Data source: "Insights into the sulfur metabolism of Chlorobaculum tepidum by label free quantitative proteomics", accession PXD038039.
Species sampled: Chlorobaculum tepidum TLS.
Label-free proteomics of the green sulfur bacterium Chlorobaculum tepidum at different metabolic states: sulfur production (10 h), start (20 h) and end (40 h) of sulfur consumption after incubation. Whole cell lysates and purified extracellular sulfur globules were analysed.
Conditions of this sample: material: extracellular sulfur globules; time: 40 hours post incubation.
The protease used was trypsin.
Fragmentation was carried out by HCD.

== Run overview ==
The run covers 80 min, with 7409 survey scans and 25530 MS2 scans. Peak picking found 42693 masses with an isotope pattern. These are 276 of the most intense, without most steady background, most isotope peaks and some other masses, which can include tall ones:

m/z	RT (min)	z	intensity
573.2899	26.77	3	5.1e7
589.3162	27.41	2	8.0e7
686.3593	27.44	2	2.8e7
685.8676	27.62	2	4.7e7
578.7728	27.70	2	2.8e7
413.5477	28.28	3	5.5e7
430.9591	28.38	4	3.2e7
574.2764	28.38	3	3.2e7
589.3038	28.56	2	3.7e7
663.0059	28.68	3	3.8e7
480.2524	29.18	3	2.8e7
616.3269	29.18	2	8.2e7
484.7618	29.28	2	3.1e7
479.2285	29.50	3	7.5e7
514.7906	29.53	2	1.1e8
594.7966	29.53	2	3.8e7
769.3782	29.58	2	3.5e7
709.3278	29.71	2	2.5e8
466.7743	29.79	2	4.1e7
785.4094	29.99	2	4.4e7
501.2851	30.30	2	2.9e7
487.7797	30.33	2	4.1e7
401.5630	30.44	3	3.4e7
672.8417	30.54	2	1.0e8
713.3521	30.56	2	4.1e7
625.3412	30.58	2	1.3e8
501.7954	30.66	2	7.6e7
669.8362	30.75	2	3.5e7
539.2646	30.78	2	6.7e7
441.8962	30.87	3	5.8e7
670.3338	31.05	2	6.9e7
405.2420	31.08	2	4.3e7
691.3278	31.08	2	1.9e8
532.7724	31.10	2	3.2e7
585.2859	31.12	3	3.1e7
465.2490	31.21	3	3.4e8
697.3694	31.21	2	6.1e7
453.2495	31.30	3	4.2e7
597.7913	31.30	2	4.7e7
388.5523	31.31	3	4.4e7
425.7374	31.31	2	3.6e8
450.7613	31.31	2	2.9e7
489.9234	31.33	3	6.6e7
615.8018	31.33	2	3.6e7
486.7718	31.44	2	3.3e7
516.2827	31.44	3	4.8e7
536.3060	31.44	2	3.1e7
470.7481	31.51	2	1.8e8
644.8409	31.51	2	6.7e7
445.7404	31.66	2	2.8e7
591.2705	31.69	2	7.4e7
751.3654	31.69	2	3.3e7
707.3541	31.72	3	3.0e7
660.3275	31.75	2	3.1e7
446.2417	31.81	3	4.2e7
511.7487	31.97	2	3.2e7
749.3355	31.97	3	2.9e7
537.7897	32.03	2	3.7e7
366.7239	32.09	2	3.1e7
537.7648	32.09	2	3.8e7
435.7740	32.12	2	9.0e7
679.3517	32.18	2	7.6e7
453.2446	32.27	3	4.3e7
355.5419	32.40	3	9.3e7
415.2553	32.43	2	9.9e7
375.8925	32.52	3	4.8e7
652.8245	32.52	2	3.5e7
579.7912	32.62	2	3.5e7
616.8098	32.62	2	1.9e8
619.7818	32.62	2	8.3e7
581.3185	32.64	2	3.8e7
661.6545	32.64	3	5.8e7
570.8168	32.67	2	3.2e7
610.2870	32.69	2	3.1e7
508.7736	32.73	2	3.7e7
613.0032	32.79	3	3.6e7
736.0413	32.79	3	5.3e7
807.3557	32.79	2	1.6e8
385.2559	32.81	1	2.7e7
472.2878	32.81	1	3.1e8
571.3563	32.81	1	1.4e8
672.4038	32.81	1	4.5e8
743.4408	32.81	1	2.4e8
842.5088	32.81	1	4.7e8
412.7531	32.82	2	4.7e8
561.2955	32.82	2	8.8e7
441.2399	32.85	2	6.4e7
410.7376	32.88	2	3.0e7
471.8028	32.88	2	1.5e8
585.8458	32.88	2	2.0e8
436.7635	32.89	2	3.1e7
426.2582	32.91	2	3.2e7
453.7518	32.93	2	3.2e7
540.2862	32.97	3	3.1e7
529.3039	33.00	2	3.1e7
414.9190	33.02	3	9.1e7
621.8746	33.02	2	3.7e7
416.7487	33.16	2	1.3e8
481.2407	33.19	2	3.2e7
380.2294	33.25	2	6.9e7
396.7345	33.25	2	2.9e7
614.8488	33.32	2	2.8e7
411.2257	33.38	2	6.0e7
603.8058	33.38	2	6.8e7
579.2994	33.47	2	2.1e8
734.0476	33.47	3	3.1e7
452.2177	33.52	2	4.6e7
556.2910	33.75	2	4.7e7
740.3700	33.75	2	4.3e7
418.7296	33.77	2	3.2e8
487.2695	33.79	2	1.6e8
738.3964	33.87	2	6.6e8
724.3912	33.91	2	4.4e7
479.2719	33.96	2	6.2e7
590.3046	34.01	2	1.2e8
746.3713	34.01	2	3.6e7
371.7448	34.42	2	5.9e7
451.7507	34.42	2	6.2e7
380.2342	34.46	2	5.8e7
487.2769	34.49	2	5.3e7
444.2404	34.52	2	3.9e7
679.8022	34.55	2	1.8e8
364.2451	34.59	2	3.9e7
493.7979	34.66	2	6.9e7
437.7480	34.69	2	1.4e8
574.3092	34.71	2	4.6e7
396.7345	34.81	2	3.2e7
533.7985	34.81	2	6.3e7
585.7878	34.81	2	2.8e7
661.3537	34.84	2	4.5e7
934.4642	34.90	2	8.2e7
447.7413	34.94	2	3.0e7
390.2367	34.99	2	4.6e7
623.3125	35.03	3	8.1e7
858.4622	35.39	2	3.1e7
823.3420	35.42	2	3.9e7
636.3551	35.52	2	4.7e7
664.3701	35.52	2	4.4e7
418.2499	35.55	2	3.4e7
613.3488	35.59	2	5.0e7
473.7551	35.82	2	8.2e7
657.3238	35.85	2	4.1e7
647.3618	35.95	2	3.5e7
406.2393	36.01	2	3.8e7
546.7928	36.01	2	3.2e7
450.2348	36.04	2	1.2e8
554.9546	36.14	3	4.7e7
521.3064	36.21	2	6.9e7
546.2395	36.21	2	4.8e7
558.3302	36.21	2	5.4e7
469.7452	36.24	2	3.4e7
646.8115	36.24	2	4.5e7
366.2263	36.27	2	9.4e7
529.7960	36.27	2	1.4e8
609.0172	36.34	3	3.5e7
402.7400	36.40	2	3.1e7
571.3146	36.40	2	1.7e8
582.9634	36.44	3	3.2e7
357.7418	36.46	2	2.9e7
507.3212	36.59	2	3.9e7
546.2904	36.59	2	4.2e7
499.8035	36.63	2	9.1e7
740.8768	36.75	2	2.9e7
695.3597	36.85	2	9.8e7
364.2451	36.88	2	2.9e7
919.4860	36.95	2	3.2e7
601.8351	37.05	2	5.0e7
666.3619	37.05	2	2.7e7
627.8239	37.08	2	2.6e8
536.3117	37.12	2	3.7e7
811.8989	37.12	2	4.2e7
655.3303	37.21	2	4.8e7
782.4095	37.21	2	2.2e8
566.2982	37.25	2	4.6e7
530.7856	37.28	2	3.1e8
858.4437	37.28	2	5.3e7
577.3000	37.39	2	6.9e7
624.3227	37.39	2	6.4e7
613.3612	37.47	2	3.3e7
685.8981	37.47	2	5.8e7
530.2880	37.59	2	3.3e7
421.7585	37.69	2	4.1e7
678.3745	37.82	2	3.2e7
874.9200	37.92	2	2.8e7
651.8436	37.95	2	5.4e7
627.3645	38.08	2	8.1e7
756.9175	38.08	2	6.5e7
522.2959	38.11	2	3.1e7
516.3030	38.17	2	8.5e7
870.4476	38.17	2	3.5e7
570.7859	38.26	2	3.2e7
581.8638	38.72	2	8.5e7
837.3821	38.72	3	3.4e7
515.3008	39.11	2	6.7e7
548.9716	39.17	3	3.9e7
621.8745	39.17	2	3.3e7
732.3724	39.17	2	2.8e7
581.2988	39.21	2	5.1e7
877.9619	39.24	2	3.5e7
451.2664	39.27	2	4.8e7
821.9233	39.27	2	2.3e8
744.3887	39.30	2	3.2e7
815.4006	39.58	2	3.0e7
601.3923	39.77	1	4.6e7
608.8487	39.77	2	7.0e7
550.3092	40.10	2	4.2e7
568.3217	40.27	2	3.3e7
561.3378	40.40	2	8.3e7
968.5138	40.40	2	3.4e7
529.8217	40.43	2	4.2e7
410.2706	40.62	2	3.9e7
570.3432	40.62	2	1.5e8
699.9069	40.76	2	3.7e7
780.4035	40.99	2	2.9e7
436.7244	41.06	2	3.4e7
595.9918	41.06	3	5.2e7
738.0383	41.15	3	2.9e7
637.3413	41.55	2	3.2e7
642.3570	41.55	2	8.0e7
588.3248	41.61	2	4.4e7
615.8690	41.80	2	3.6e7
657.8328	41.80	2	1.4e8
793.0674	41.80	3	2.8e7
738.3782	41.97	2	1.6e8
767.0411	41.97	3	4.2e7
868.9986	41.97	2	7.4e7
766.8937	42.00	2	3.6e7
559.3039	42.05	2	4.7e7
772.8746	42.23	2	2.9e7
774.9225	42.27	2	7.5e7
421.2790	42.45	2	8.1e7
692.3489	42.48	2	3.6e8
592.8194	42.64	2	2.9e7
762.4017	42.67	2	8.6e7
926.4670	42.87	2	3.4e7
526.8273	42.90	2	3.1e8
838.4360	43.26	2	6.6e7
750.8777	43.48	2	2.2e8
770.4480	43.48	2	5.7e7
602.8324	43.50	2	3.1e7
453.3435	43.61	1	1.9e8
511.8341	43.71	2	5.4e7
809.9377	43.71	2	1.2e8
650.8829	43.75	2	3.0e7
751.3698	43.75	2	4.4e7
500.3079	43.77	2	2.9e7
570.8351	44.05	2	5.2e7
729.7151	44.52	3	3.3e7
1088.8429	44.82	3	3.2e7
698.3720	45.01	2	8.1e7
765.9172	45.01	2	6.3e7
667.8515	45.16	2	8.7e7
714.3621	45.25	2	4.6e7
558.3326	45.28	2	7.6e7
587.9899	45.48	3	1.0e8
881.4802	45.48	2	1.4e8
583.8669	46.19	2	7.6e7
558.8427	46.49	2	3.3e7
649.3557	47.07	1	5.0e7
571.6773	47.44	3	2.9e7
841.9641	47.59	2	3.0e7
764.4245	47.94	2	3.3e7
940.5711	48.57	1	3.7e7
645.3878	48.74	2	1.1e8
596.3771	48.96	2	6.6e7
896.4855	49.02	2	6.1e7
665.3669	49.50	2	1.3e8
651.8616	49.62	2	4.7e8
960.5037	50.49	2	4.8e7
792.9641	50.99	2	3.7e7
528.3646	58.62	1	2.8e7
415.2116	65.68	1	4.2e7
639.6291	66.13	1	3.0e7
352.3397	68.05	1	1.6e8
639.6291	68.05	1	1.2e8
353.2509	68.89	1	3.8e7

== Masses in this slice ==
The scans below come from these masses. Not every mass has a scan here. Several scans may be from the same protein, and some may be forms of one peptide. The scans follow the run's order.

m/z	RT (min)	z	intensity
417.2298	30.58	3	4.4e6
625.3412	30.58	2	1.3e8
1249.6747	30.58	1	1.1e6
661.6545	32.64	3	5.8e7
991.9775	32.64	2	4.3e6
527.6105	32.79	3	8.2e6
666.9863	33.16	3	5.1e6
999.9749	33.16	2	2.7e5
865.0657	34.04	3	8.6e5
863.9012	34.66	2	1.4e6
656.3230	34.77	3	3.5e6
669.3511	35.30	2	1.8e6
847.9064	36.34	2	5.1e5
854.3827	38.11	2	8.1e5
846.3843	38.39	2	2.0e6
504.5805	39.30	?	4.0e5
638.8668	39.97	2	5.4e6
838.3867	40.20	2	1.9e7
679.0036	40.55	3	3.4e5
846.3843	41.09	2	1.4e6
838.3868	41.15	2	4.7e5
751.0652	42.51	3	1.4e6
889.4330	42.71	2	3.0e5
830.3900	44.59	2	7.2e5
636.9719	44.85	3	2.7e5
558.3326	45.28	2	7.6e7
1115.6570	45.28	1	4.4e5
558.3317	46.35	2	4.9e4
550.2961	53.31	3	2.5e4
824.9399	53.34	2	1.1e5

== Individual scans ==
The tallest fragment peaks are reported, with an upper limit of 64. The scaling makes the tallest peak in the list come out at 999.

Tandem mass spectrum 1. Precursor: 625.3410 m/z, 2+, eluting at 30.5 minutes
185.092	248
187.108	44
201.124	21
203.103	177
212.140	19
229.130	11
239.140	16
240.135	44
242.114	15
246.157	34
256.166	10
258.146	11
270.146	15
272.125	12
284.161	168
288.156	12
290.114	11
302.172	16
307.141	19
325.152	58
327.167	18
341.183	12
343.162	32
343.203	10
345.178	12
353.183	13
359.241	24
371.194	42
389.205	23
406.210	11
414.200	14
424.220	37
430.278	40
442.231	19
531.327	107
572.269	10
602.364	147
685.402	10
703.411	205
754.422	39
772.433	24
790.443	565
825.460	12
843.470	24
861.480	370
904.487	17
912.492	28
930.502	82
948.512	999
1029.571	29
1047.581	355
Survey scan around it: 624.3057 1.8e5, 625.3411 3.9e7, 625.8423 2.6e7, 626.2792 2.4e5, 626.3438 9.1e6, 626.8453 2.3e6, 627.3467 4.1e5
Leading candidate: TTVSASTATAIAR (confident, 99%)
Protein: arsenite-transporting ATPase (CT1939, Q8KB52)
Identified fragments:
246.157	y2
359.241	y3
430.278	y4
531.327	y5
602.364	y6
703.411	y7
790.443	y8
861.480	y9
948.512	y10
1047.581	y11
203.103	b2
302.172	b3
389.205	b4
229.130	y2-NH3
685.402	y7-H2O
343.203	y7-H2O++
772.433	y8-H2O
843.470	y9-H2O
930.502	y10-H2O
1029.571	y11-H2O
185.092	b2-H2O
284.161	b3-H2O
371.194	b4-H2O
442.231	b5-H2O
187.108	internal VS
201.124	internal TV
240.135	internal VSA-H2O
256.166	internal AIA
258.146	internal VSA
270.146	internal TVS-H2O
288.156	internal TVS
345.178	internal VSAS

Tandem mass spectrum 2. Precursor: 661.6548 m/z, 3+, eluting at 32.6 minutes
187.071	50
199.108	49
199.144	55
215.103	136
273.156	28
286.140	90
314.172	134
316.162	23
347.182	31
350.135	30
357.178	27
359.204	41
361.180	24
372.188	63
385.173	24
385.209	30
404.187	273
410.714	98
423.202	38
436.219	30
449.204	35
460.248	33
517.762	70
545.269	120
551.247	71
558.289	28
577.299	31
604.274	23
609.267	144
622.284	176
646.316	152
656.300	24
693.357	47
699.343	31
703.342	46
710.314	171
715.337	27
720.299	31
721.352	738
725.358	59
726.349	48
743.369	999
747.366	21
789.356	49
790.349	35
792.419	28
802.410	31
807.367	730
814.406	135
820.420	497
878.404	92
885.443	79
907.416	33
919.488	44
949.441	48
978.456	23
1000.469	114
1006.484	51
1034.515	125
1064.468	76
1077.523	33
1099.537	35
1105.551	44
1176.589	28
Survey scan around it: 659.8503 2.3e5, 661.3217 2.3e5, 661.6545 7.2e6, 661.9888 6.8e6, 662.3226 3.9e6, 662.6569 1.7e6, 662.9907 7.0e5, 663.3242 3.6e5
Leading candidate: SGKYDAVVVDAAPTGETM(ox)R (confident, 99%)
Protein: arsenite-transporting ATPase (CT1939, Q8KB52)
Identified fragments:
423.202	y3
609.267	y5
710.314	y6
807.367	y7
404.187	y7++
878.404	y8
949.441	y9
1064.468	y10
273.156	b3
436.219	b4
551.247	b5
622.284	b6
721.352	b7
361.180	b7++
820.420	b8
410.714	b8++
919.488	b9
460.248	b9++
1034.515	b10
517.762	b10++
1105.551	b11
1176.589	b12
359.204	y3-CH4SO
545.269	y5-CH4SO
646.316	y6-CH4SO
743.369	y7-CH4SO
789.356	y7-H2O
372.188	y7-CH4SO++
814.406	y8-CH4SO
885.443	y9-CH4SO
1000.469	y10-CH4SO
1099.537	y11-CH4SO
604.274	b6-H2O
703.342	b7-H2O
802.410	b8-H2O
693.357	a7
187.071	internal DA
199.108	internal PT
199.144	internal VV
215.103	internal VD
286.140	internal DAV
314.172	internal VVD
350.135	internal YDA
357.178	internal VDAA
385.173	internal PTGE
385.209	internal DAVV
449.204	internal YDAV

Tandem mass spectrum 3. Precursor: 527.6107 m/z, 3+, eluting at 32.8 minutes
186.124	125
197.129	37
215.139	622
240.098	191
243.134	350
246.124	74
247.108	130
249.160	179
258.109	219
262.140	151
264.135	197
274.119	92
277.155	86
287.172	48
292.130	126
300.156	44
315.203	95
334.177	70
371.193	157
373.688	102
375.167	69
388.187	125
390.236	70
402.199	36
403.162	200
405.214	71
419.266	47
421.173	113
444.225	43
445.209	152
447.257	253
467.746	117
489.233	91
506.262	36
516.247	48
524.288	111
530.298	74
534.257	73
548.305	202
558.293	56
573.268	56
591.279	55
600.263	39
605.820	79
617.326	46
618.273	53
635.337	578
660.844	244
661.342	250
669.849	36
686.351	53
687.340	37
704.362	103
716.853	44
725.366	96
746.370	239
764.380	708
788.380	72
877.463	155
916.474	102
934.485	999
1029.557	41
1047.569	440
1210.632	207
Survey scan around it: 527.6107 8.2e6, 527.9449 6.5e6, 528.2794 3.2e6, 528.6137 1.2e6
Leading candidate: IEQYLGIESTGKDK (confident, 99%)
Protein: Outer membrane lipoprotein BamD-like domain-containing protein (CT0640, Q8KEP6)
Identified fragments:
262.140	y2
390.236	y3
447.257	y4
548.305	y5
635.337	y6
764.380	y7
877.463	y8
934.485	y9
467.746	y9++
1047.569	y10
524.288	y10++
1210.632	y11
605.820	y11++
669.849	y12++
243.134	b2
371.193	b3
534.257	b4
704.362	b6
530.298	y5-H2O
617.326	y6-H2O
746.370	y7-H2O
373.688	y7-H2O++
916.474	y9-H2O
1029.557	y10-H2O
660.844	y12-H2O++
661.342	y12-NH3++
725.366	y13-H2O++
516.247	b4-H2O
686.351	b6-H2O
687.340	b6-NH3
215.139	a2
506.262	a4
186.124	internal GK
240.098	internal EQ-H2O
249.160	internal YL-CO
258.109	internal EQ
264.135	internal QY-CO
277.155	internal YL
287.172	internal TGK
292.130	internal QY
300.156	internal GIE
334.177	internal YLG
402.199	internal TGKD
403.162	internal EQY-H2O
405.214	internal QYL
421.173	internal EQY

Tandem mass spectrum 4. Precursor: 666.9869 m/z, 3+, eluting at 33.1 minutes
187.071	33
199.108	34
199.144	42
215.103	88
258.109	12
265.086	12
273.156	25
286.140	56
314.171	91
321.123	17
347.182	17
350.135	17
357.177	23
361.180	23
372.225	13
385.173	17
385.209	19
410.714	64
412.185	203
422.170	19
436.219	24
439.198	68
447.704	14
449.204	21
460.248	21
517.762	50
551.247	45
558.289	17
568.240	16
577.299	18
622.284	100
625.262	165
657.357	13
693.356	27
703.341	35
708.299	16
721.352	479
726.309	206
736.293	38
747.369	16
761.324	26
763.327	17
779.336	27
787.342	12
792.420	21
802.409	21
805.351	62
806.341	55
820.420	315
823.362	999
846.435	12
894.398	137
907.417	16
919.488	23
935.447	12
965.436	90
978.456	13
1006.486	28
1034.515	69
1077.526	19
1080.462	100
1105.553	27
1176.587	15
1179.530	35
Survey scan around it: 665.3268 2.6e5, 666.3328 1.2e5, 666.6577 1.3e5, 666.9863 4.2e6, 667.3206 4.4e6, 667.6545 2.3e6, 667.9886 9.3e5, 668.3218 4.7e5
Against scan 2, the neutral mass is about 16.00 Da heavier. Shared peaks include that scan's b8, b8++, b9, b9++, b10, b10++, b11 and b12. Moved by the same mass, divided by the ion's charge: that scan's y3 to 439.198, y5 to 625.262, y6 to 726.309, y7 to 823.362, y7++ to 412.185.
Leading candidate: SGKYDAVVVDAAPTGETM(diox)R (fairly confident, 85%)
Protein: arsenite-transporting ATPase (CT1939, Q8KB52)
Identified fragments:
439.198	y3
568.240	y4
625.262	y5
726.309	y6
823.362	y7
412.185	y7++
894.398	y8
447.704	y8++
965.436	y9
1080.462	y10
1179.530	y11
273.156	b3
436.219	b4
551.247	b5
622.284	b6
721.352	b7
361.180	b7++
820.420	b8
410.714	b8++
919.488	b9
460.248	b9++
1034.515	b10
517.762	b10++
1105.553	b11
1176.587	b12
321.123	y2-NH3
422.170	y3-NH3
708.299	y6-H2O
805.351	y7-H2O
806.341	y7-NH3
703.341	b7-H2O
802.409	b8-H2O
693.356	a7
792.420	a8
187.071	internal DA
199.108	internal PT
199.144	internal VV
215.103	internal VD
258.109	internal DAA
265.086	internal TM(diox)
286.140	internal DAV
314.171	internal VVD
350.135	internal YDA
357.177	internal VDAA
385.173	internal PTGE
385.209	internal DAVV
449.204	internal YDAV

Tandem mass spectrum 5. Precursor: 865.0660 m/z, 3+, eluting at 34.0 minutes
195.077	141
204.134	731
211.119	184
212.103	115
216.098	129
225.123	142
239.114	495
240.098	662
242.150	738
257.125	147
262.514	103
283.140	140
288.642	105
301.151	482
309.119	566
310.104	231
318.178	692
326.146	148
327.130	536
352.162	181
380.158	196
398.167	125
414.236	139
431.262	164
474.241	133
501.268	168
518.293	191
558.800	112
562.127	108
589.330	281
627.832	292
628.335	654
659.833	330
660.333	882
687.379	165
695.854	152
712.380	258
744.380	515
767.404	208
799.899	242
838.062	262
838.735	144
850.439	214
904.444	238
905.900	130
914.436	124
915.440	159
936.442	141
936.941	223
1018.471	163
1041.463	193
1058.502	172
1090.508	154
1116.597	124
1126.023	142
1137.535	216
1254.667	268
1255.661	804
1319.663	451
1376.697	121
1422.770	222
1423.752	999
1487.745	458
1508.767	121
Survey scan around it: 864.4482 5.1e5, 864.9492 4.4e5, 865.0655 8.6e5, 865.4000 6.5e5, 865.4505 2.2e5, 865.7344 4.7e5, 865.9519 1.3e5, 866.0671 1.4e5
Leading candidate: QQSAGSYSEM(ox)TQYREEIASLNGK (fairly confident, 90%)
Protein: Outer membrane lipoprotein BamD-like domain-containing protein (CT0640, Q8KEP6)
Identified fragments:
204.134	y2
318.178	y3
431.262	y4
518.293	y5
589.330	y6
1116.597	y10
558.800	y10++
1508.767	y13
936.442	y16++
257.125	b2
301.151	y3-NH3
414.236	y4-NH3
501.268	y5-NH3
695.854	y12-NH3++
904.444	y16-CH4SO++
239.114	b2-H2O
240.098	b2-NH3
326.146	b3-H2O
327.130	b3-NH3
398.167	b4-NH3
216.098	internal SAG
936.941	y16++ isotope

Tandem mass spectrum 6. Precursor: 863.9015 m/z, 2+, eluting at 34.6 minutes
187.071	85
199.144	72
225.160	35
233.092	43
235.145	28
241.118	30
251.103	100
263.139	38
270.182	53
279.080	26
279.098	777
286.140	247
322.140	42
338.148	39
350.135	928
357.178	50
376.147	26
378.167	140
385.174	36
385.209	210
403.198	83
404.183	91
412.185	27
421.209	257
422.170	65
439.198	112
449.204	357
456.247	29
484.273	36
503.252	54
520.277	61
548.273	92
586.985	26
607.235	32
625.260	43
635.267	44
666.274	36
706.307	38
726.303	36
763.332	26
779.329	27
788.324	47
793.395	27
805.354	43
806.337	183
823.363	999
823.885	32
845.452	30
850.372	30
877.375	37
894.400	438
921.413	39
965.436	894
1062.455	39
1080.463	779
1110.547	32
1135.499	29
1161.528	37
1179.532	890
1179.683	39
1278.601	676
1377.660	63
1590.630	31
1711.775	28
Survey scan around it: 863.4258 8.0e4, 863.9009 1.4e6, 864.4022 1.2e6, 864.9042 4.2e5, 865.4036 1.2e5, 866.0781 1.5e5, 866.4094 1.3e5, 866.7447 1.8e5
Compared with scan 4, the neutral mass is about 272.15 Da lighter. The peaks in common include scan 4's y3, y5, y6, y7, y8, y9, y10 and y11. Moved by the same mass: scan 4's b5 to 279.098 (b2 here), b6 to 350.135 (b3 here), b7 to 449.204 (b4 here), b8 to 548.273 (b5 here).
Leading candidate: YDAVVVDAAPTGETM(diox)R (fairly confident, 85%)
Protein: arsenite-transporting ATPase (CT1939, Q8KB52)
Identified fragments:
338.148	y2
439.198	y3
625.260	y5
726.303	y6
823.363	y7
894.400	y8
965.436	y9
1080.463	y10
1179.532	y11
1278.601	y12
1377.660	y13
279.098	b2
350.135	b3
449.204	b4
548.273	b5
422.170	y3-NH3
805.354	y7-H2O
806.337	y7-NH3
877.375	y8-NH3
1062.455	y10-H2O
1161.528	y11-H2O
251.103	a2
322.140	a3
421.209	a4
520.277	a5
187.071	internal DA
199.144	internal VV
270.182	internal AVV
286.140	internal DAV
357.178	internal VDAA
385.174	internal PTGE
385.209	internal DAVV

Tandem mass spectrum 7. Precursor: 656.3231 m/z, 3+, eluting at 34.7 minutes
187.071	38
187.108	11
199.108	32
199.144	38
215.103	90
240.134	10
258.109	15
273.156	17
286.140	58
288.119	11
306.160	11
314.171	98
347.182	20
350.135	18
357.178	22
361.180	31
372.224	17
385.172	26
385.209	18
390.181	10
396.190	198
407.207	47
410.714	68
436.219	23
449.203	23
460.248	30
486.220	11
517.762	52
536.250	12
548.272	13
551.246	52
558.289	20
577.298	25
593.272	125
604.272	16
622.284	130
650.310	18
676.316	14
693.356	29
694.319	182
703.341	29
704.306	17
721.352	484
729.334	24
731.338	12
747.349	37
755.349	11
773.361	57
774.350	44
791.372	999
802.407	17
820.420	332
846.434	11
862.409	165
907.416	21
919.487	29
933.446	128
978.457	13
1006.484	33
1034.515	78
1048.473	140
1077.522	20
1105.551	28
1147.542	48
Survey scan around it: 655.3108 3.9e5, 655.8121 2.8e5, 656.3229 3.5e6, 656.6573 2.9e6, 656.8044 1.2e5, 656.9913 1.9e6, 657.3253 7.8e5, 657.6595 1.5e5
Relative to scan 2, this peptide measures about 16.00 Da lighter. Shared peaks include that scan's b7++, b8, b8++, b9, b9++, b10, b10++ and b11. Shifted by that mass, divided by the ion's charge: that scan's y3 to 407.207, y5 to 593.272, y6 to 694.319, y7 to 791.372, y7++ to 396.190.
Leading candidate: SGKYDAVVVDAAPTGETMR (confident, 99%)
Protein: arsenite-transporting ATPase (CT1939, Q8KB52)
Identified fragments:
306.160	y2
407.207	y3
536.250	y4
593.272	y5
694.319	y6
791.372	y7
396.190	y7++
862.409	y8
933.446	y9
1048.473	y10
1147.542	y11
273.156	b3
436.219	b4
551.246	b5
622.284	b6
721.352	b7
361.180	b7++
820.420	b8
410.714	b8++
919.487	b9
460.248	b9++
1034.515	b10
517.762	b10++
1105.551	b11
390.181	y3-NH3
773.361	y7-H2O
774.350	y7-NH3
604.272	b6-H2O
703.341	b7-H2O
802.407	b8-H2O
693.356	a7
187.071	internal DA
187.108	internal VD-CO
199.108	internal PT
199.144	internal VV
215.103	internal VD
240.134	internal AAP
258.109	internal DAA
286.140	internal DAV
288.119	internal TGE
314.171	internal VVD
350.135	internal YDA
357.178	internal VDAA
385.172	internal PTGE
385.209	internal DAVV
449.203	internal YDAV
486.220	internal PTGET

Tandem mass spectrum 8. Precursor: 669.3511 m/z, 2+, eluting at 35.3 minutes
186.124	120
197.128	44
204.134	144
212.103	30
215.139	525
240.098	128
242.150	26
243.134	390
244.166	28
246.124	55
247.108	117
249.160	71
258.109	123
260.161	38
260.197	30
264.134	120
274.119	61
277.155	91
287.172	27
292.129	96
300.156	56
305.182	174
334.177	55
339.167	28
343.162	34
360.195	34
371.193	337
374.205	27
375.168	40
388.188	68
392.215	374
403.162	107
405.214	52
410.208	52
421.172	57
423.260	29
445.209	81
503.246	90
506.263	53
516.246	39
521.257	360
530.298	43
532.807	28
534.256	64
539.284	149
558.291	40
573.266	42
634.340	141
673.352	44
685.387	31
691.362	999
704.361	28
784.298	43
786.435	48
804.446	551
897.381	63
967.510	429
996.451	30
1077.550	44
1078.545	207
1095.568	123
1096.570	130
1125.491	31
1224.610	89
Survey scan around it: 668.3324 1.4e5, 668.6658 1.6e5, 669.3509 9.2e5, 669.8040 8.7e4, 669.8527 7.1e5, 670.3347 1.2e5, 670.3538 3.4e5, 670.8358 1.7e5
Against scan 3, this peptide measures about 243.12 Da lighter. The peaks in common include that scan's b2, b3, b4 and b6. Shifted by that mass: scan 3's y4 to 204.134 (y2 here), y5 to 305.182 (y3 here), y6 to 392.215 (y4 here), y7 to 521.257 (y5 here), y8 to 634.340 (y6 here).
Leading candidate: IEQYLGIESTGK (confident, 99%)
Protein: Outer membrane lipoprotein BamD-like domain-containing protein (CT0640, Q8KEP6)
Identified fragments:
204.134	y2
305.182	y3
392.215	y4
521.257	y5
634.340	y6
691.362	y7
804.446	y8
967.510	y9
1095.568	y10
1224.610	y11
243.134	b2
371.193	b3
534.256	b4
704.361	b6
186.124	y2-H2O
287.172	y3-H2O
374.205	y4-H2O
503.246	y5-H2O
673.352	y7-H2O
786.435	y8-H2O
1077.550	y10-H2O
1078.545	y10-NH3
539.284	y10-H2O++
516.246	b4-H2O
215.139	a2
506.263	a4
240.098	internal EQ-H2O
249.160	internal YL-CO
258.109	internal EQ
264.134	internal QY-CO
277.155	internal YL
292.129	internal QY
300.156	internal GIE
334.177	internal YLG
403.162	internal EQY-H2O
405.214	internal QYL
421.172	internal EQY
1096.570	y10 isotope

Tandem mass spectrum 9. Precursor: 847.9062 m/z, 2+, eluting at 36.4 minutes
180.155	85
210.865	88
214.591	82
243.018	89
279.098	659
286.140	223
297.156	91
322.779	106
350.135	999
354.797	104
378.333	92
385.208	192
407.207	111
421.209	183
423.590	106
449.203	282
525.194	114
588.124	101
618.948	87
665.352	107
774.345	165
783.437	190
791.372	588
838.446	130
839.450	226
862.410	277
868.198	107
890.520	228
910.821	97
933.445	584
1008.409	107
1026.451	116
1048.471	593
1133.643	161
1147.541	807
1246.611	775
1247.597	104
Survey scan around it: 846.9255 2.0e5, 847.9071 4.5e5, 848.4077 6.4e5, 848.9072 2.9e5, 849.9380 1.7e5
Against scan 6, this peptide measures about 31.99 Da lighter. Recurring here: that scan's b2, b3 and b4. Moved by the same mass: that scan's y3 to 407.207, y7 to 791.372, y8 to 862.410, y9 to 933.445, y10 to 1048.471.
Leading candidate: YDAVVVDAAPTGETMR (confident, 99%)
Protein: arsenite-transporting ATPase (CT1939, Q8KB52)
Identified fragments:
407.207	y3
791.372	y7
862.410	y8
933.445	y9
1048.471	y10
1147.541	y11
1246.611	y12
279.098	b2
350.135	b3
449.203	b4
774.345	y7-NH3
421.209	a4
286.140	internal DAV
385.208	internal DAVV

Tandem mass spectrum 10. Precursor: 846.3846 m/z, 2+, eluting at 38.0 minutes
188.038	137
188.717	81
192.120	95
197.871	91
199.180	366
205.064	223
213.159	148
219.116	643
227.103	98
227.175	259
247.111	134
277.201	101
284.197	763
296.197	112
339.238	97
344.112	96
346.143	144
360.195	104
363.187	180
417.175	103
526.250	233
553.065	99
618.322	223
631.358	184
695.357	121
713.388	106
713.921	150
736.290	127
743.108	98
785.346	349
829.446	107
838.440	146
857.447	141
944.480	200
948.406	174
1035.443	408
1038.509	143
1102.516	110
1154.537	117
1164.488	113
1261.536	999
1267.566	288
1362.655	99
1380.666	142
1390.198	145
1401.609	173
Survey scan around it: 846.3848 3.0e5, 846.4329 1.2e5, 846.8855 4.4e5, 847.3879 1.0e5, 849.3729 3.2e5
Leading candidate: LLGM(ox)PESYGW(ox)YSEK (leaning, 75%)
Protein: arsenite-transporting ATPase (CT1939, Q8KB52), if the peptide is right
Identified fragments:
363.187	y3
526.250	y4
785.346	y6
948.406	y7
1035.443	y8
1164.488	y9
1261.536	y10
227.175	b2
284.197	b3
1102.516	b10-CH4SO
199.180	a2
205.064	internal GM(ox)
227.103	internal PE
736.290	internal PESYGW(ox)

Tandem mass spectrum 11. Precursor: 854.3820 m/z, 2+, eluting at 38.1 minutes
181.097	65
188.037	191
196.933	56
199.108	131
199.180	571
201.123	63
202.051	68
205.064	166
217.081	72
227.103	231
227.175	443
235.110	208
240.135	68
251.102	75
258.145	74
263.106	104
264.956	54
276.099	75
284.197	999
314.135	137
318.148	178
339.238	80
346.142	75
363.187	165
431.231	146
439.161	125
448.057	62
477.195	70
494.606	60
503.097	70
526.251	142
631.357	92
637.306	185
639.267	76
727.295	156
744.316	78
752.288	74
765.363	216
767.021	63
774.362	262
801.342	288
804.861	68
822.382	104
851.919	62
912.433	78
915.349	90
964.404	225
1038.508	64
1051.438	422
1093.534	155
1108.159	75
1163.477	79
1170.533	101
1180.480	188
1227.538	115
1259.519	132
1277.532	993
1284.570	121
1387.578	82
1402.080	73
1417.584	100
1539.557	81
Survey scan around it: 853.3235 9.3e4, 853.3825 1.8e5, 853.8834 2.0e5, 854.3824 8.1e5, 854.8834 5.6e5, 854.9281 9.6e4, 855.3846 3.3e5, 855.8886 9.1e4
Leading candidate: LLGM(ox)PESYGW(diox)YSEK (fairly confident, 90%)
Protein: arsenite-transporting ATPase (CT1939, Q8KB52)
Identified fragments:
363.187	y3
526.251	y4
744.316	y5
801.342	y6
964.404	y7
1051.438	y8
1180.480	y9
1277.532	y10
639.267	y10++
227.175	b2
284.197	b3
431.231	b4
258.145	y2-H2O
727.295	y5-NH3
1259.519	y10-H2O
1417.584	y12-CH4SO
199.180	a2
822.382	parent-CH4SO++
199.108	internal PE-CO
205.064	internal GM(ox)
217.081	internal ES
227.103	internal PE
251.102	internal SY
276.099	internal GW(diox)
314.135	internal PES
318.148	internal LGM(ox)
439.161	internal YGW(diox)
477.195	internal PESY
752.288	internal PESYGW(diox)

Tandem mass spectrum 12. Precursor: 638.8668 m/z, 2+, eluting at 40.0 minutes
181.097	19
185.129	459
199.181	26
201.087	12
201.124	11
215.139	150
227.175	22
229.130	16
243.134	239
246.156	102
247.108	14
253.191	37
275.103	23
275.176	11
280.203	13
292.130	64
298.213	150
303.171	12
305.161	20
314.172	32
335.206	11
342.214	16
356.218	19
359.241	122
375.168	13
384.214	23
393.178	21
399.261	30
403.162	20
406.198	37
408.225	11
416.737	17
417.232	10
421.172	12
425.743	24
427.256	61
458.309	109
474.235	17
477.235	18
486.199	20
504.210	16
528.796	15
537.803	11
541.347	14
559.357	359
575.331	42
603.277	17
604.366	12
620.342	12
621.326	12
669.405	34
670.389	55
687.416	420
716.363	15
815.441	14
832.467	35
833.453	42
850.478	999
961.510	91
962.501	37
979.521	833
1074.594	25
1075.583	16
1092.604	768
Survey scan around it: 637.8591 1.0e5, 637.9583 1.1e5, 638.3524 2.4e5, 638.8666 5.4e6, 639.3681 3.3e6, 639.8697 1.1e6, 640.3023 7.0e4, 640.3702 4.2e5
Leading candidate: AILEYQTVIAR (confident, 99%)
Protein: Outer membrane lipoprotein BamD-like domain-containing protein (CT0640, Q8KEP6)
Identified fragments:
246.156	y2
359.241	y3
458.309	y4
559.357	y5
687.416	y6
850.478	y7
425.743	y7++
979.521	y8
1092.604	y9
185.129	b2
298.213	b3
427.256	b4
229.130	y2-NH3
342.214	y3-NH3
541.347	y5-H2O
669.405	y6-H2O
670.389	y6-NH3
335.206	y6-H2O++
832.467	y7-H2O
833.453	y7-NH3
416.737	y7-H2O++
417.232	y7-NH3++
961.510	y8-H2O
962.501	y8-NH3
1074.594	y9-H2O
1075.583	y9-NH3
537.803	y9-H2O++
280.203	b3-H2O
399.261	a4
199.181	internal IL-CO
201.124	internal TV
215.139	internal LE-CO
227.175	internal IL
243.134	internal LE
292.130	internal YQ
356.218	internal ILE
375.168	internal YQT-H2O
393.178	internal YQT
403.162	internal EYQ-H2O
406.198	internal LEY
421.172	internal EYQ

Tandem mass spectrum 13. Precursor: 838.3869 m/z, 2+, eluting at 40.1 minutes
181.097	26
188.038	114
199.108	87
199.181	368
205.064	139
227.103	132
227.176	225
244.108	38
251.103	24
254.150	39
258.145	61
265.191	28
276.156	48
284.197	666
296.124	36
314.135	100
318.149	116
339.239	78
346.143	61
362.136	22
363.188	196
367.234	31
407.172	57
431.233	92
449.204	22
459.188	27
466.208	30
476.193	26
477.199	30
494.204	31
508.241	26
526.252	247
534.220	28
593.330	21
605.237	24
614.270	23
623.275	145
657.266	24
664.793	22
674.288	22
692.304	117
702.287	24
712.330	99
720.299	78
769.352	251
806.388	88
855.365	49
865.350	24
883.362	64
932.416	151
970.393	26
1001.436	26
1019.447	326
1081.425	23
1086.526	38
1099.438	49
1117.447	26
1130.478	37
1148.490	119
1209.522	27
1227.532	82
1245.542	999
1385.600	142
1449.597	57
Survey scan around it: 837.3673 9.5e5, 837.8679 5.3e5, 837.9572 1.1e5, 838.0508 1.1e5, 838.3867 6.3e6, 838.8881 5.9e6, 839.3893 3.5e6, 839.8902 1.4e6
Relative to scan 11, the neutral mass is about 31.99 Da lighter. Shared peaks include that scan's b2, b3, b4, y3 and y4. Shifted by that mass: that scan's y5 to 712.330, y6 to 769.352, y7 to 932.416, y8 to 1019.447, y9 to 1148.490.
Leading candidate: LLGM(ox)PESYGWYSEK (confident, 99%)
Protein: arsenite-transporting ATPase (CT1939, Q8KB52)
Identified fragments:
276.156	y2
363.188	y3
526.252	y4
712.330	y5
769.352	y6
932.416	y7
1019.447	y8
1148.490	y9
1245.542	y10
623.275	y10++
1449.597	y12
227.176	b2
284.197	b3
431.233	b4
258.145	y2-H2O
508.241	y4-H2O
1001.436	y8-H2O
1130.478	y9-H2O
1227.532	y10-H2O
614.270	y10-H2O++
1385.600	y12-CH4SO
367.234	b4-CH4SO
593.330	b6-CH4SO
1086.526	b10-CH4SO
199.181	a2
806.388	parent-CH4SO++
199.108	internal PE-CO
205.064	internal GM(ox)
227.103	internal PE
244.108	internal GW
251.103	internal SY
296.124	internal PES-H2O
314.135	internal PES
318.149	internal LGM(ox)
407.172	internal YGW
477.199	internal PESY
494.204	internal SYGW
534.220	internal PESYG
720.299	internal PESYGW

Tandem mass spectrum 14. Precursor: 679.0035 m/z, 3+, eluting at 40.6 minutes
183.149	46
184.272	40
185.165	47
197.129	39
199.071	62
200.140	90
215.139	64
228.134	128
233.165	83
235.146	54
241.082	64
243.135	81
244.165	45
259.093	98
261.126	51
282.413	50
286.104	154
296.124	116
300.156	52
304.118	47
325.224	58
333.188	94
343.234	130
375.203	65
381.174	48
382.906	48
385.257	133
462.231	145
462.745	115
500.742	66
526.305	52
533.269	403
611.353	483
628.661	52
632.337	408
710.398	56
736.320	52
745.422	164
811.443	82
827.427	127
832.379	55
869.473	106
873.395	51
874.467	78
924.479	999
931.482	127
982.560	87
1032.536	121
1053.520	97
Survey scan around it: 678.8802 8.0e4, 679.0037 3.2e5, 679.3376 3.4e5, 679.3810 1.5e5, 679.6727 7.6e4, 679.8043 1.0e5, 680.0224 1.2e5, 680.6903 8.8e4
Leading candidate: EKAEDYPGITGELVAEASR (confident, 99%)
Protein: UDP-N-acetylmuramate--L-alanine ligase (murC, Q8KGD5)
Identified fragments:
333.188	y3
462.231	y4
533.269	y5
632.337	y6
745.422	y7
874.467	y8
931.482	y9
1032.536	y10
736.320	b6
300.156	internal GEL

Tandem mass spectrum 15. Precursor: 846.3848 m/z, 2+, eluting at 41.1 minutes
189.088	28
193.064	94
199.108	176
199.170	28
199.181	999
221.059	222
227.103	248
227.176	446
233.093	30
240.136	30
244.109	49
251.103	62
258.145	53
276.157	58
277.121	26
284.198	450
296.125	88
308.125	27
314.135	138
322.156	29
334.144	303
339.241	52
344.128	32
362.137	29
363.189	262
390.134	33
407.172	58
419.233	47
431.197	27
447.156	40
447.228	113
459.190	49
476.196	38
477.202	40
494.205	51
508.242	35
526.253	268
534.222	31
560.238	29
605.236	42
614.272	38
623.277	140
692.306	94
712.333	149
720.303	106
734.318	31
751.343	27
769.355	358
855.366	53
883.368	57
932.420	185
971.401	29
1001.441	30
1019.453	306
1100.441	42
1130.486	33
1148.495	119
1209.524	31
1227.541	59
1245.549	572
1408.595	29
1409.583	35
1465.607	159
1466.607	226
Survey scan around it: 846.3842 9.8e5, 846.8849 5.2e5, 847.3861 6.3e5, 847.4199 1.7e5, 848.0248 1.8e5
Compared with scan 11, the neutral mass is about 15.99 Da lighter. Recurring here: that scan's b2, b3, y3 and y4.
Leading candidate: LLGM(diox)PESYGWYSEK (fairly confident, 90%)
Protein: arsenite-transporting ATPase (CT1939, Q8KB52)
Identified fragments:
276.157	y2
363.189	y3
526.253	y4
712.333	y5
769.355	y6
932.420	y7
1019.453	y8
1148.495	y9
1245.549	y10
623.277	y10++
1465.607	y12
227.176	b2
284.198	b3
447.228	b4
258.145	y2-H2O
508.242	y4-H2O
751.343	y6-H2O
1001.441	y8-H2O
1130.486	y9-H2O
1227.541	y10-H2O
614.272	y10-H2O++
199.181	a2
419.233	a4
193.064	internal GM(diox)-CO
199.108	internal PE-CO
221.059	internal GM(diox)
227.103	internal PE
233.093	internal SY-H2O
244.109	internal GW
251.103	internal SY
296.125	internal PES-H2O
308.125	internal SYG
314.135	internal PES
334.144	internal LGM(diox)
390.134	internal M(diox)PE
407.172	internal YGW
431.197	internal LGM(diox)P
447.156	internal GM(diox)PE
477.202	internal PESY
494.205	internal SYGW
534.222	internal PESYG
720.303	internal PESYGW
1466.607	y12 isotope

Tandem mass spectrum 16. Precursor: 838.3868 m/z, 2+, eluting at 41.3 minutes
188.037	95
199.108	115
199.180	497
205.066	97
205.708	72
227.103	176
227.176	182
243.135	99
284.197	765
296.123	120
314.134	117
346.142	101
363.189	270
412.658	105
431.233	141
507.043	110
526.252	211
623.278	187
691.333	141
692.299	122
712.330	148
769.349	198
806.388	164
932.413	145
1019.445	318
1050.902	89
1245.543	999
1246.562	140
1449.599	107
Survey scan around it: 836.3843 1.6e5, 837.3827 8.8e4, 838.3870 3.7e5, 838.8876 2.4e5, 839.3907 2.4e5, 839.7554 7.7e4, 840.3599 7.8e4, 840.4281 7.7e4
The same precursor as scan 13. Recurring here: that scan's y4, y5, y6, y7, y8, y10, y10++ and y12.
Leading candidate: LLGM(ox)PESYGWYSEK (confident, 99%)
Protein: arsenite-transporting ATPase (CT1939, Q8KB52)
Identified fragments:
363.189	y3
526.252	y4
712.330	y5
769.349	y6
932.413	y7
1019.445	y8
1245.543	y10
623.278	y10++
1449.599	y12
227.176	b2
284.197	b3
431.233	b4
199.180	a2
806.388	parent-CH4SO++
199.108	internal PE-CO
205.066	internal GM(ox)
227.103	internal PE
296.123	internal PES-H2O
314.134	internal PES

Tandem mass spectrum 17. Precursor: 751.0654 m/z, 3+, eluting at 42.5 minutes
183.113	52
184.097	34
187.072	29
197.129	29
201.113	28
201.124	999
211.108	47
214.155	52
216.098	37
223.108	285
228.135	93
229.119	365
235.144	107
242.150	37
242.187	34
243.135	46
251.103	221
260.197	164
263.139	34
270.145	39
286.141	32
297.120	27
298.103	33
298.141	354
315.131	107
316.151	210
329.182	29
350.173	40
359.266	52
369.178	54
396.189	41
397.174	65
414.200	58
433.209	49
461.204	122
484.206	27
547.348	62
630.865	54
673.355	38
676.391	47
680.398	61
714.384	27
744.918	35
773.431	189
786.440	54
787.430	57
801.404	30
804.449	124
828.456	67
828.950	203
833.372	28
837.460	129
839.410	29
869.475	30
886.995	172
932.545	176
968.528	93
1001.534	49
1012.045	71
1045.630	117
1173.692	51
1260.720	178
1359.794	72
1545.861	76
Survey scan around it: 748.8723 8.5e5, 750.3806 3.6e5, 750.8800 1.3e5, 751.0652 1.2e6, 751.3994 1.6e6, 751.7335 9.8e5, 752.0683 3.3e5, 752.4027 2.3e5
Leading candidate: DLSYVQGEVSQLKQESTVIK (confident, 99%)
Protein: Outer membrane lipoprotein BamD-like domain-containing protein (CT0640, Q8KEP6)
Identified fragments:
260.197	y2
359.266	y3
547.348	y5
676.391	y6
804.449	y7
932.545	y8
1045.630	y9
1173.692	y10
1260.720	y11
630.865	y11++
1359.794	y12
680.398	y12++
744.918	y13++
1545.861	y14
773.431	y14++
837.460	y15++
886.995	y16++
968.528	y17++
1012.045	y18++
229.119	b2
316.151	b3
242.187	y2-H2O
786.440	y7-H2O
787.430	y7-NH3
828.456	y15-H2O++
828.950	y15-NH3++
211.108	b2-H2O
298.141	b3-H2O
461.204	b4-H2O
201.124	a2
187.072	internal GE
214.155	internal QL-CO
216.098	internal SQ
223.108	internal SY-CO
228.135	internal VQ
235.144	internal YV-CO
242.150	internal QL
251.103	internal SY
263.139	internal YV
286.141	internal GEV
297.120	internal QGE-H2O
315.131	internal QGE
329.182	internal SQL
350.173	internal SYV
414.200	internal VQGE

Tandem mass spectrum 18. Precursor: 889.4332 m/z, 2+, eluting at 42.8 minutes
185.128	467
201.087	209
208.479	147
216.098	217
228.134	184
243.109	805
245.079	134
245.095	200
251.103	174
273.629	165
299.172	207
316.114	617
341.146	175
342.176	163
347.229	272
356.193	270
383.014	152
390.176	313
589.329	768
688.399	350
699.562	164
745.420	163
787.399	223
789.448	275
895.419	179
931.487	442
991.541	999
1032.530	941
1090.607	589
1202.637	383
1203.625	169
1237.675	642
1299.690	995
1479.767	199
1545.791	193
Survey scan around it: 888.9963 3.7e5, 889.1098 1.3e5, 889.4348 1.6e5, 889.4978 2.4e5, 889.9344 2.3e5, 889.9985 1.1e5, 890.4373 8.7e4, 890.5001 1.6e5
Against scan 14, this peptide measures about 257.14 Da lighter. Shared peaks include that scan's y7, y9 and y10.
Leading candidate: AEDYPGITGELVAEASR (fairly confident, 90%)
Protein: UDP-N-acetylmuramate--L-alanine ligase (murC, Q8KGD5)
Identified fragments:
745.420	y7
931.487	y9
1032.530	y10
1202.637	y12
1299.690	y13
201.087	b2
316.114	b3
Probable second peptide in the scan: IAINQFVTTTVGGQTVK [z=2] - b2 185.128, y3 347.229, y6 589.329, y7 688.399, y8 789.448, y10 991.541, y11 1090.607, y12 1237.675

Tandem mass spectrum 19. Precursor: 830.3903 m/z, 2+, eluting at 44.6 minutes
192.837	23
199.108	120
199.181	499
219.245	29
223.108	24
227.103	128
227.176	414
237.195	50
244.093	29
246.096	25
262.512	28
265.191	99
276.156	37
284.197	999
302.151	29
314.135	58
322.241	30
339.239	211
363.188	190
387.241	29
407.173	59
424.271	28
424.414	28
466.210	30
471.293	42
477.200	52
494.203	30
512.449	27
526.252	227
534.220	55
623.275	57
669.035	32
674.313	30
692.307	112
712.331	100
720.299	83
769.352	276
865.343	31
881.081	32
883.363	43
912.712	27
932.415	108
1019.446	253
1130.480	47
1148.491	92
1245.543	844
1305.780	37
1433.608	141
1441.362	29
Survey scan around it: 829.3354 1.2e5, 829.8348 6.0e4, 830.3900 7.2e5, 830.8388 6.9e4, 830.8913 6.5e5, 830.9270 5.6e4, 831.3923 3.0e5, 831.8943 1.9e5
Relative to scan 16, this peptide measures about 15.99 Da lighter. Recurring here: scan 16's y3, y4, y5, y6, y7, y8, y10 and y10++. Shifted by that mass: scan 16's y12 to 1433.608.
Leading candidate: LLGMPESYGWYSEK (confident, 99%)
Protein: arsenite-transporting ATPase (CT1939, Q8KB52)
Identified fragments:
276.156	y2
363.188	y3
526.252	y4
712.331	y5
769.352	y6
932.415	y7
1019.446	y8
1148.491	y9
1245.543	y10
623.275	y10++
1433.608	y12
227.176	b2
284.197	b3
1130.480	y9-H2O
199.181	a2
199.108	internal PE-CO
227.103	internal PE
314.135	internal PES
407.173	internal YGW
477.200	internal PESY
494.203	internal SYGW
534.220	internal PESYG
720.299	internal PESYGW

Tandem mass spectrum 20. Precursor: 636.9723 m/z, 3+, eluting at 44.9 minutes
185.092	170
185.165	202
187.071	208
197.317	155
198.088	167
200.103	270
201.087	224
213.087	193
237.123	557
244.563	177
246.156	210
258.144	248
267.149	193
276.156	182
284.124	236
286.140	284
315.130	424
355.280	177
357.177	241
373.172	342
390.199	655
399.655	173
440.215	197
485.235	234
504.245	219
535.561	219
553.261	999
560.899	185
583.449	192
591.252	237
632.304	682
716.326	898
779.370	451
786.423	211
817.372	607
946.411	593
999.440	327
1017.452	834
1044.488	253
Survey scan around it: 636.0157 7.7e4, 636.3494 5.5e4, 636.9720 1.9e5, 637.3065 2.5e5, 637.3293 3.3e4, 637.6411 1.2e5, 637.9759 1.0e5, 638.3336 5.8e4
Leading candidate: VADAQFFLAETYYNEK (confident, 99%)
Protein: Outer membrane lipoprotein BamD-like domain-containing protein (CT0640, Q8KEP6)
Identified fragments:
276.156	y2
390.199	y3
553.261	y4
716.326	y5
817.372	y6
946.411	y7
1017.452	y8
286.140	b3
357.177	b4
485.235	b5
632.304	b6
779.370	b7
373.172	y3-NH3
999.440	y8-H2O
258.144	a3
187.071	internal AD
200.103	internal AQ
201.087	internal AE
315.130	internal DAQ

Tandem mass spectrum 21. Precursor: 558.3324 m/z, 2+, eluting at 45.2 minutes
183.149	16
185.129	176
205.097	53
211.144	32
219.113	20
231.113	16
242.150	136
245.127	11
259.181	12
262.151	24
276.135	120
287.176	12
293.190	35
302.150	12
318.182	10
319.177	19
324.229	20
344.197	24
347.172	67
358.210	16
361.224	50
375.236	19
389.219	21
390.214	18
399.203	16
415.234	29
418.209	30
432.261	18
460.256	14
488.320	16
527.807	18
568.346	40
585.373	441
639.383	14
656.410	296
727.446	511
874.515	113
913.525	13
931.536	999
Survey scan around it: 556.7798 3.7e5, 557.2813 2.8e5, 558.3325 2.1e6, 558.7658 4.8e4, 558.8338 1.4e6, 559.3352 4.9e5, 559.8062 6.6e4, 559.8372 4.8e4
Leading candidate: AIGFAAPLLSR (confident, 99%)
Protein: arsenite-transporting ATPase (CT1939, Q8KB52)
Identified fragments:
262.151	y2
375.236	y3
488.320	y4
585.373	y5
293.190	y5++
656.410	y6
727.446	y7
874.515	y8
931.536	y9
185.129	b2
242.150	b3
389.219	b4
460.256	b5
245.127	y2-NH3
358.210	y3-NH3
568.346	y5-NH3
639.383	y6-NH3
913.525	y9-H2O
361.224	a4
432.261	a5
183.149	internal PL-CO
205.097	internal GF
211.144	internal PL
219.113	internal FA
276.135	internal GFA
318.182	internal IGF
324.229	internal PLL
347.172	internal GFAA

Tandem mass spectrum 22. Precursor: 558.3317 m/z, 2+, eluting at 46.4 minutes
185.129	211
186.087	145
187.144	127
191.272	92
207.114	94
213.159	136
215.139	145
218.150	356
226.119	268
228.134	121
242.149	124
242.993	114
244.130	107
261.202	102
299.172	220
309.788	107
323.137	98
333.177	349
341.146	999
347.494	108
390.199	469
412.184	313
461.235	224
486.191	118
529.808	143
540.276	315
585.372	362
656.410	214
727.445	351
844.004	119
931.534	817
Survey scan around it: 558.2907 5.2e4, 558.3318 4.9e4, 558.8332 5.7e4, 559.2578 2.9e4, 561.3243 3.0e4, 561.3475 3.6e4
The same precursor as scan 21. The peaks in common include that scan's b2, b3, y5, y6, y7 and y9.
Leading candidate: AIGFAAPLLSR (confident, 99%)
Protein: arsenite-transporting ATPase (CT1939, Q8KB52)
Identified fragments:
585.372	y5
656.410	y6
727.445	y7
931.534	y9
185.129	b2
242.149	b3

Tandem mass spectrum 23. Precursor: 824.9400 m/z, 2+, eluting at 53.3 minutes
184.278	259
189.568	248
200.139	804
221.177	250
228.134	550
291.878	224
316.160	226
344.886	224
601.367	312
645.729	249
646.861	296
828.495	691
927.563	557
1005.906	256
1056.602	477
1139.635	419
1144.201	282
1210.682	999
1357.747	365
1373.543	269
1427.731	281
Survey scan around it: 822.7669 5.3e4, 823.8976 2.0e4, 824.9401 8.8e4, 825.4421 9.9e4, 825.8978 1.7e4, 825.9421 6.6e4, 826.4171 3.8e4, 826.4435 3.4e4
Leading candidate: NLFAM(ox)EVNILAEIR (fairly confident, 90%)
Protein: arsenite-transporting ATPase (CT1939, Q8KB52)
Identified fragments:
601.367	y5
828.495	y7
927.563	y8
1056.602	y9
228.134	b2
1139.635	y10-CH4SO
1210.682	y11-CH4SO
1357.747	y12-CH4SO
200.139	a2

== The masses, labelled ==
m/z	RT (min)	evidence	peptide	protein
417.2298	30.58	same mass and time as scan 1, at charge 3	TTVSASTATAIAR	arsenite-transporting ATPase (Q8KB52)
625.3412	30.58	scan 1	TTVSASTATAIAR	arsenite-transporting ATPase (Q8KB52)
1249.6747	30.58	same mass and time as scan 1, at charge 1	TTVSASTATAIAR	arsenite-transporting ATPase (Q8KB52)
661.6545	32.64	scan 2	SGKYDAVVVDAAPTGETM(ox)R	arsenite-transporting ATPase (Q8KB52)
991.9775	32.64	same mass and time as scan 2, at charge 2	SGKYDAVVVDAAPTGETM(ox)R	arsenite-transporting ATPase (Q8KB52)
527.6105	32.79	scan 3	IEQYLGIESTGKDK	Outer membrane lipoprotein BamD-like domain-containing protein (Q8KEP6)
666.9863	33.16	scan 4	SGKYDAVVVDAAPTGETM(diox)R	arsenite-transporting ATPase (Q8KB52)
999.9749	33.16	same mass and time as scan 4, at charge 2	SGKYDAVVVDAAPTGETM(diox)R	arsenite-transporting ATPase (Q8KB52)
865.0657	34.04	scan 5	QQSAGSYSEM(ox)TQYREEIASLNGK	Outer membrane lipoprotein BamD-like domain-containing protein (Q8KEP6)
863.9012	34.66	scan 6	YDAVVVDAAPTGETM(diox)R	arsenite-transporting ATPase (Q8KB52)
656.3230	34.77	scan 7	SGKYDAVVVDAAPTGETMR	arsenite-transporting ATPase (Q8KB52)
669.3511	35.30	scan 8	IEQYLGIESTGK	Outer membrane lipoprotein BamD-like domain-containing protein (Q8KEP6)
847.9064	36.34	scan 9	YDAVVVDAAPTGETMR	arsenite-transporting ATPase (Q8KB52)
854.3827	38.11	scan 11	LLGM(ox)PESYGW(diox)YSEK	arsenite-transporting ATPase (Q8KB52)
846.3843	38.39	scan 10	LLGM(ox)PESYGW(ox)YSEK (uncertain)	arsenite-transporting ATPase (Q8KB52), if the peptide is right
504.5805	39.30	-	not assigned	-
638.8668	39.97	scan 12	AILEYQTVIAR	Outer membrane lipoprotein BamD-like domain-containing protein (Q8KEP6)
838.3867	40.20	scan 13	LLGM(ox)PESYGWYSEK	arsenite-transporting ATPase (Q8KB52)
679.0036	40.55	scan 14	EKAEDYPGITGELVAEASR	murC
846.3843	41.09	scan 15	LLGM(diox)PESYGWYSEK	arsenite-transporting ATPase (Q8KB52)
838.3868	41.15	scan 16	LLGM(ox)PESYGWYSEK	arsenite-transporting ATPase (Q8KB52)
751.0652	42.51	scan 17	DLSYVQGEVSQLKQESTVIK	Outer membrane lipoprotein BamD-like domain-containing protein (Q8KEP6)
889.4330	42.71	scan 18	AEDYPGITGELVAEASR	murC
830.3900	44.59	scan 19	LLGMPESYGWYSEK	arsenite-transporting ATPase (Q8KB52)
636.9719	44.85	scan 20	VADAQFFLAETYYNEK	Outer membrane lipoprotein BamD-like domain-containing protein (Q8KEP6)
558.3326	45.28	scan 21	AIGFAAPLLSR	arsenite-transporting ATPase (Q8KB52)
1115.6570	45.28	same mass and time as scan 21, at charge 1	AIGFAAPLLSR	arsenite-transporting ATPase (Q8KB52)
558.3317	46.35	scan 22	AIGFAAPLLSR	arsenite-transporting ATPase (Q8KB52)
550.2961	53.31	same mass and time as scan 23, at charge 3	NLFAM(ox)EVNILAEIR	arsenite-transporting ATPase (Q8KB52)
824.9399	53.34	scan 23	NLFAM(ox)EVNILAEIR	arsenite-transporting ATPase (Q8KB52)

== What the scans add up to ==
- Scans 1, 2, 4, 6, 7, 9, 11, 13, 15, 16, 19, 21, 22 and 23: 6 peptides of arsenite-transporting ATPase (CT1939, Q8KB52). These scans cover residues 15-27, 61-74, 122-154 and 162-172 of its 384 residues. Scan 10 may belong here too.
- Scans 3, 5, 8, 12, 17 and 20: 6 peptides of Outer membrane lipoprotein BamD-like domain-containing protein (CT0640, Q8KEP6). These scans cover residues 15-57, 93-106, 178-193 and 198-208 of its 262 residues.
- Scans 14 and 18: 2 peptides of UDP-N-acetylmuramate--L-alanine ligase (murC, Q8KGD5). These scans cover residues 396-414 of its 475 residues.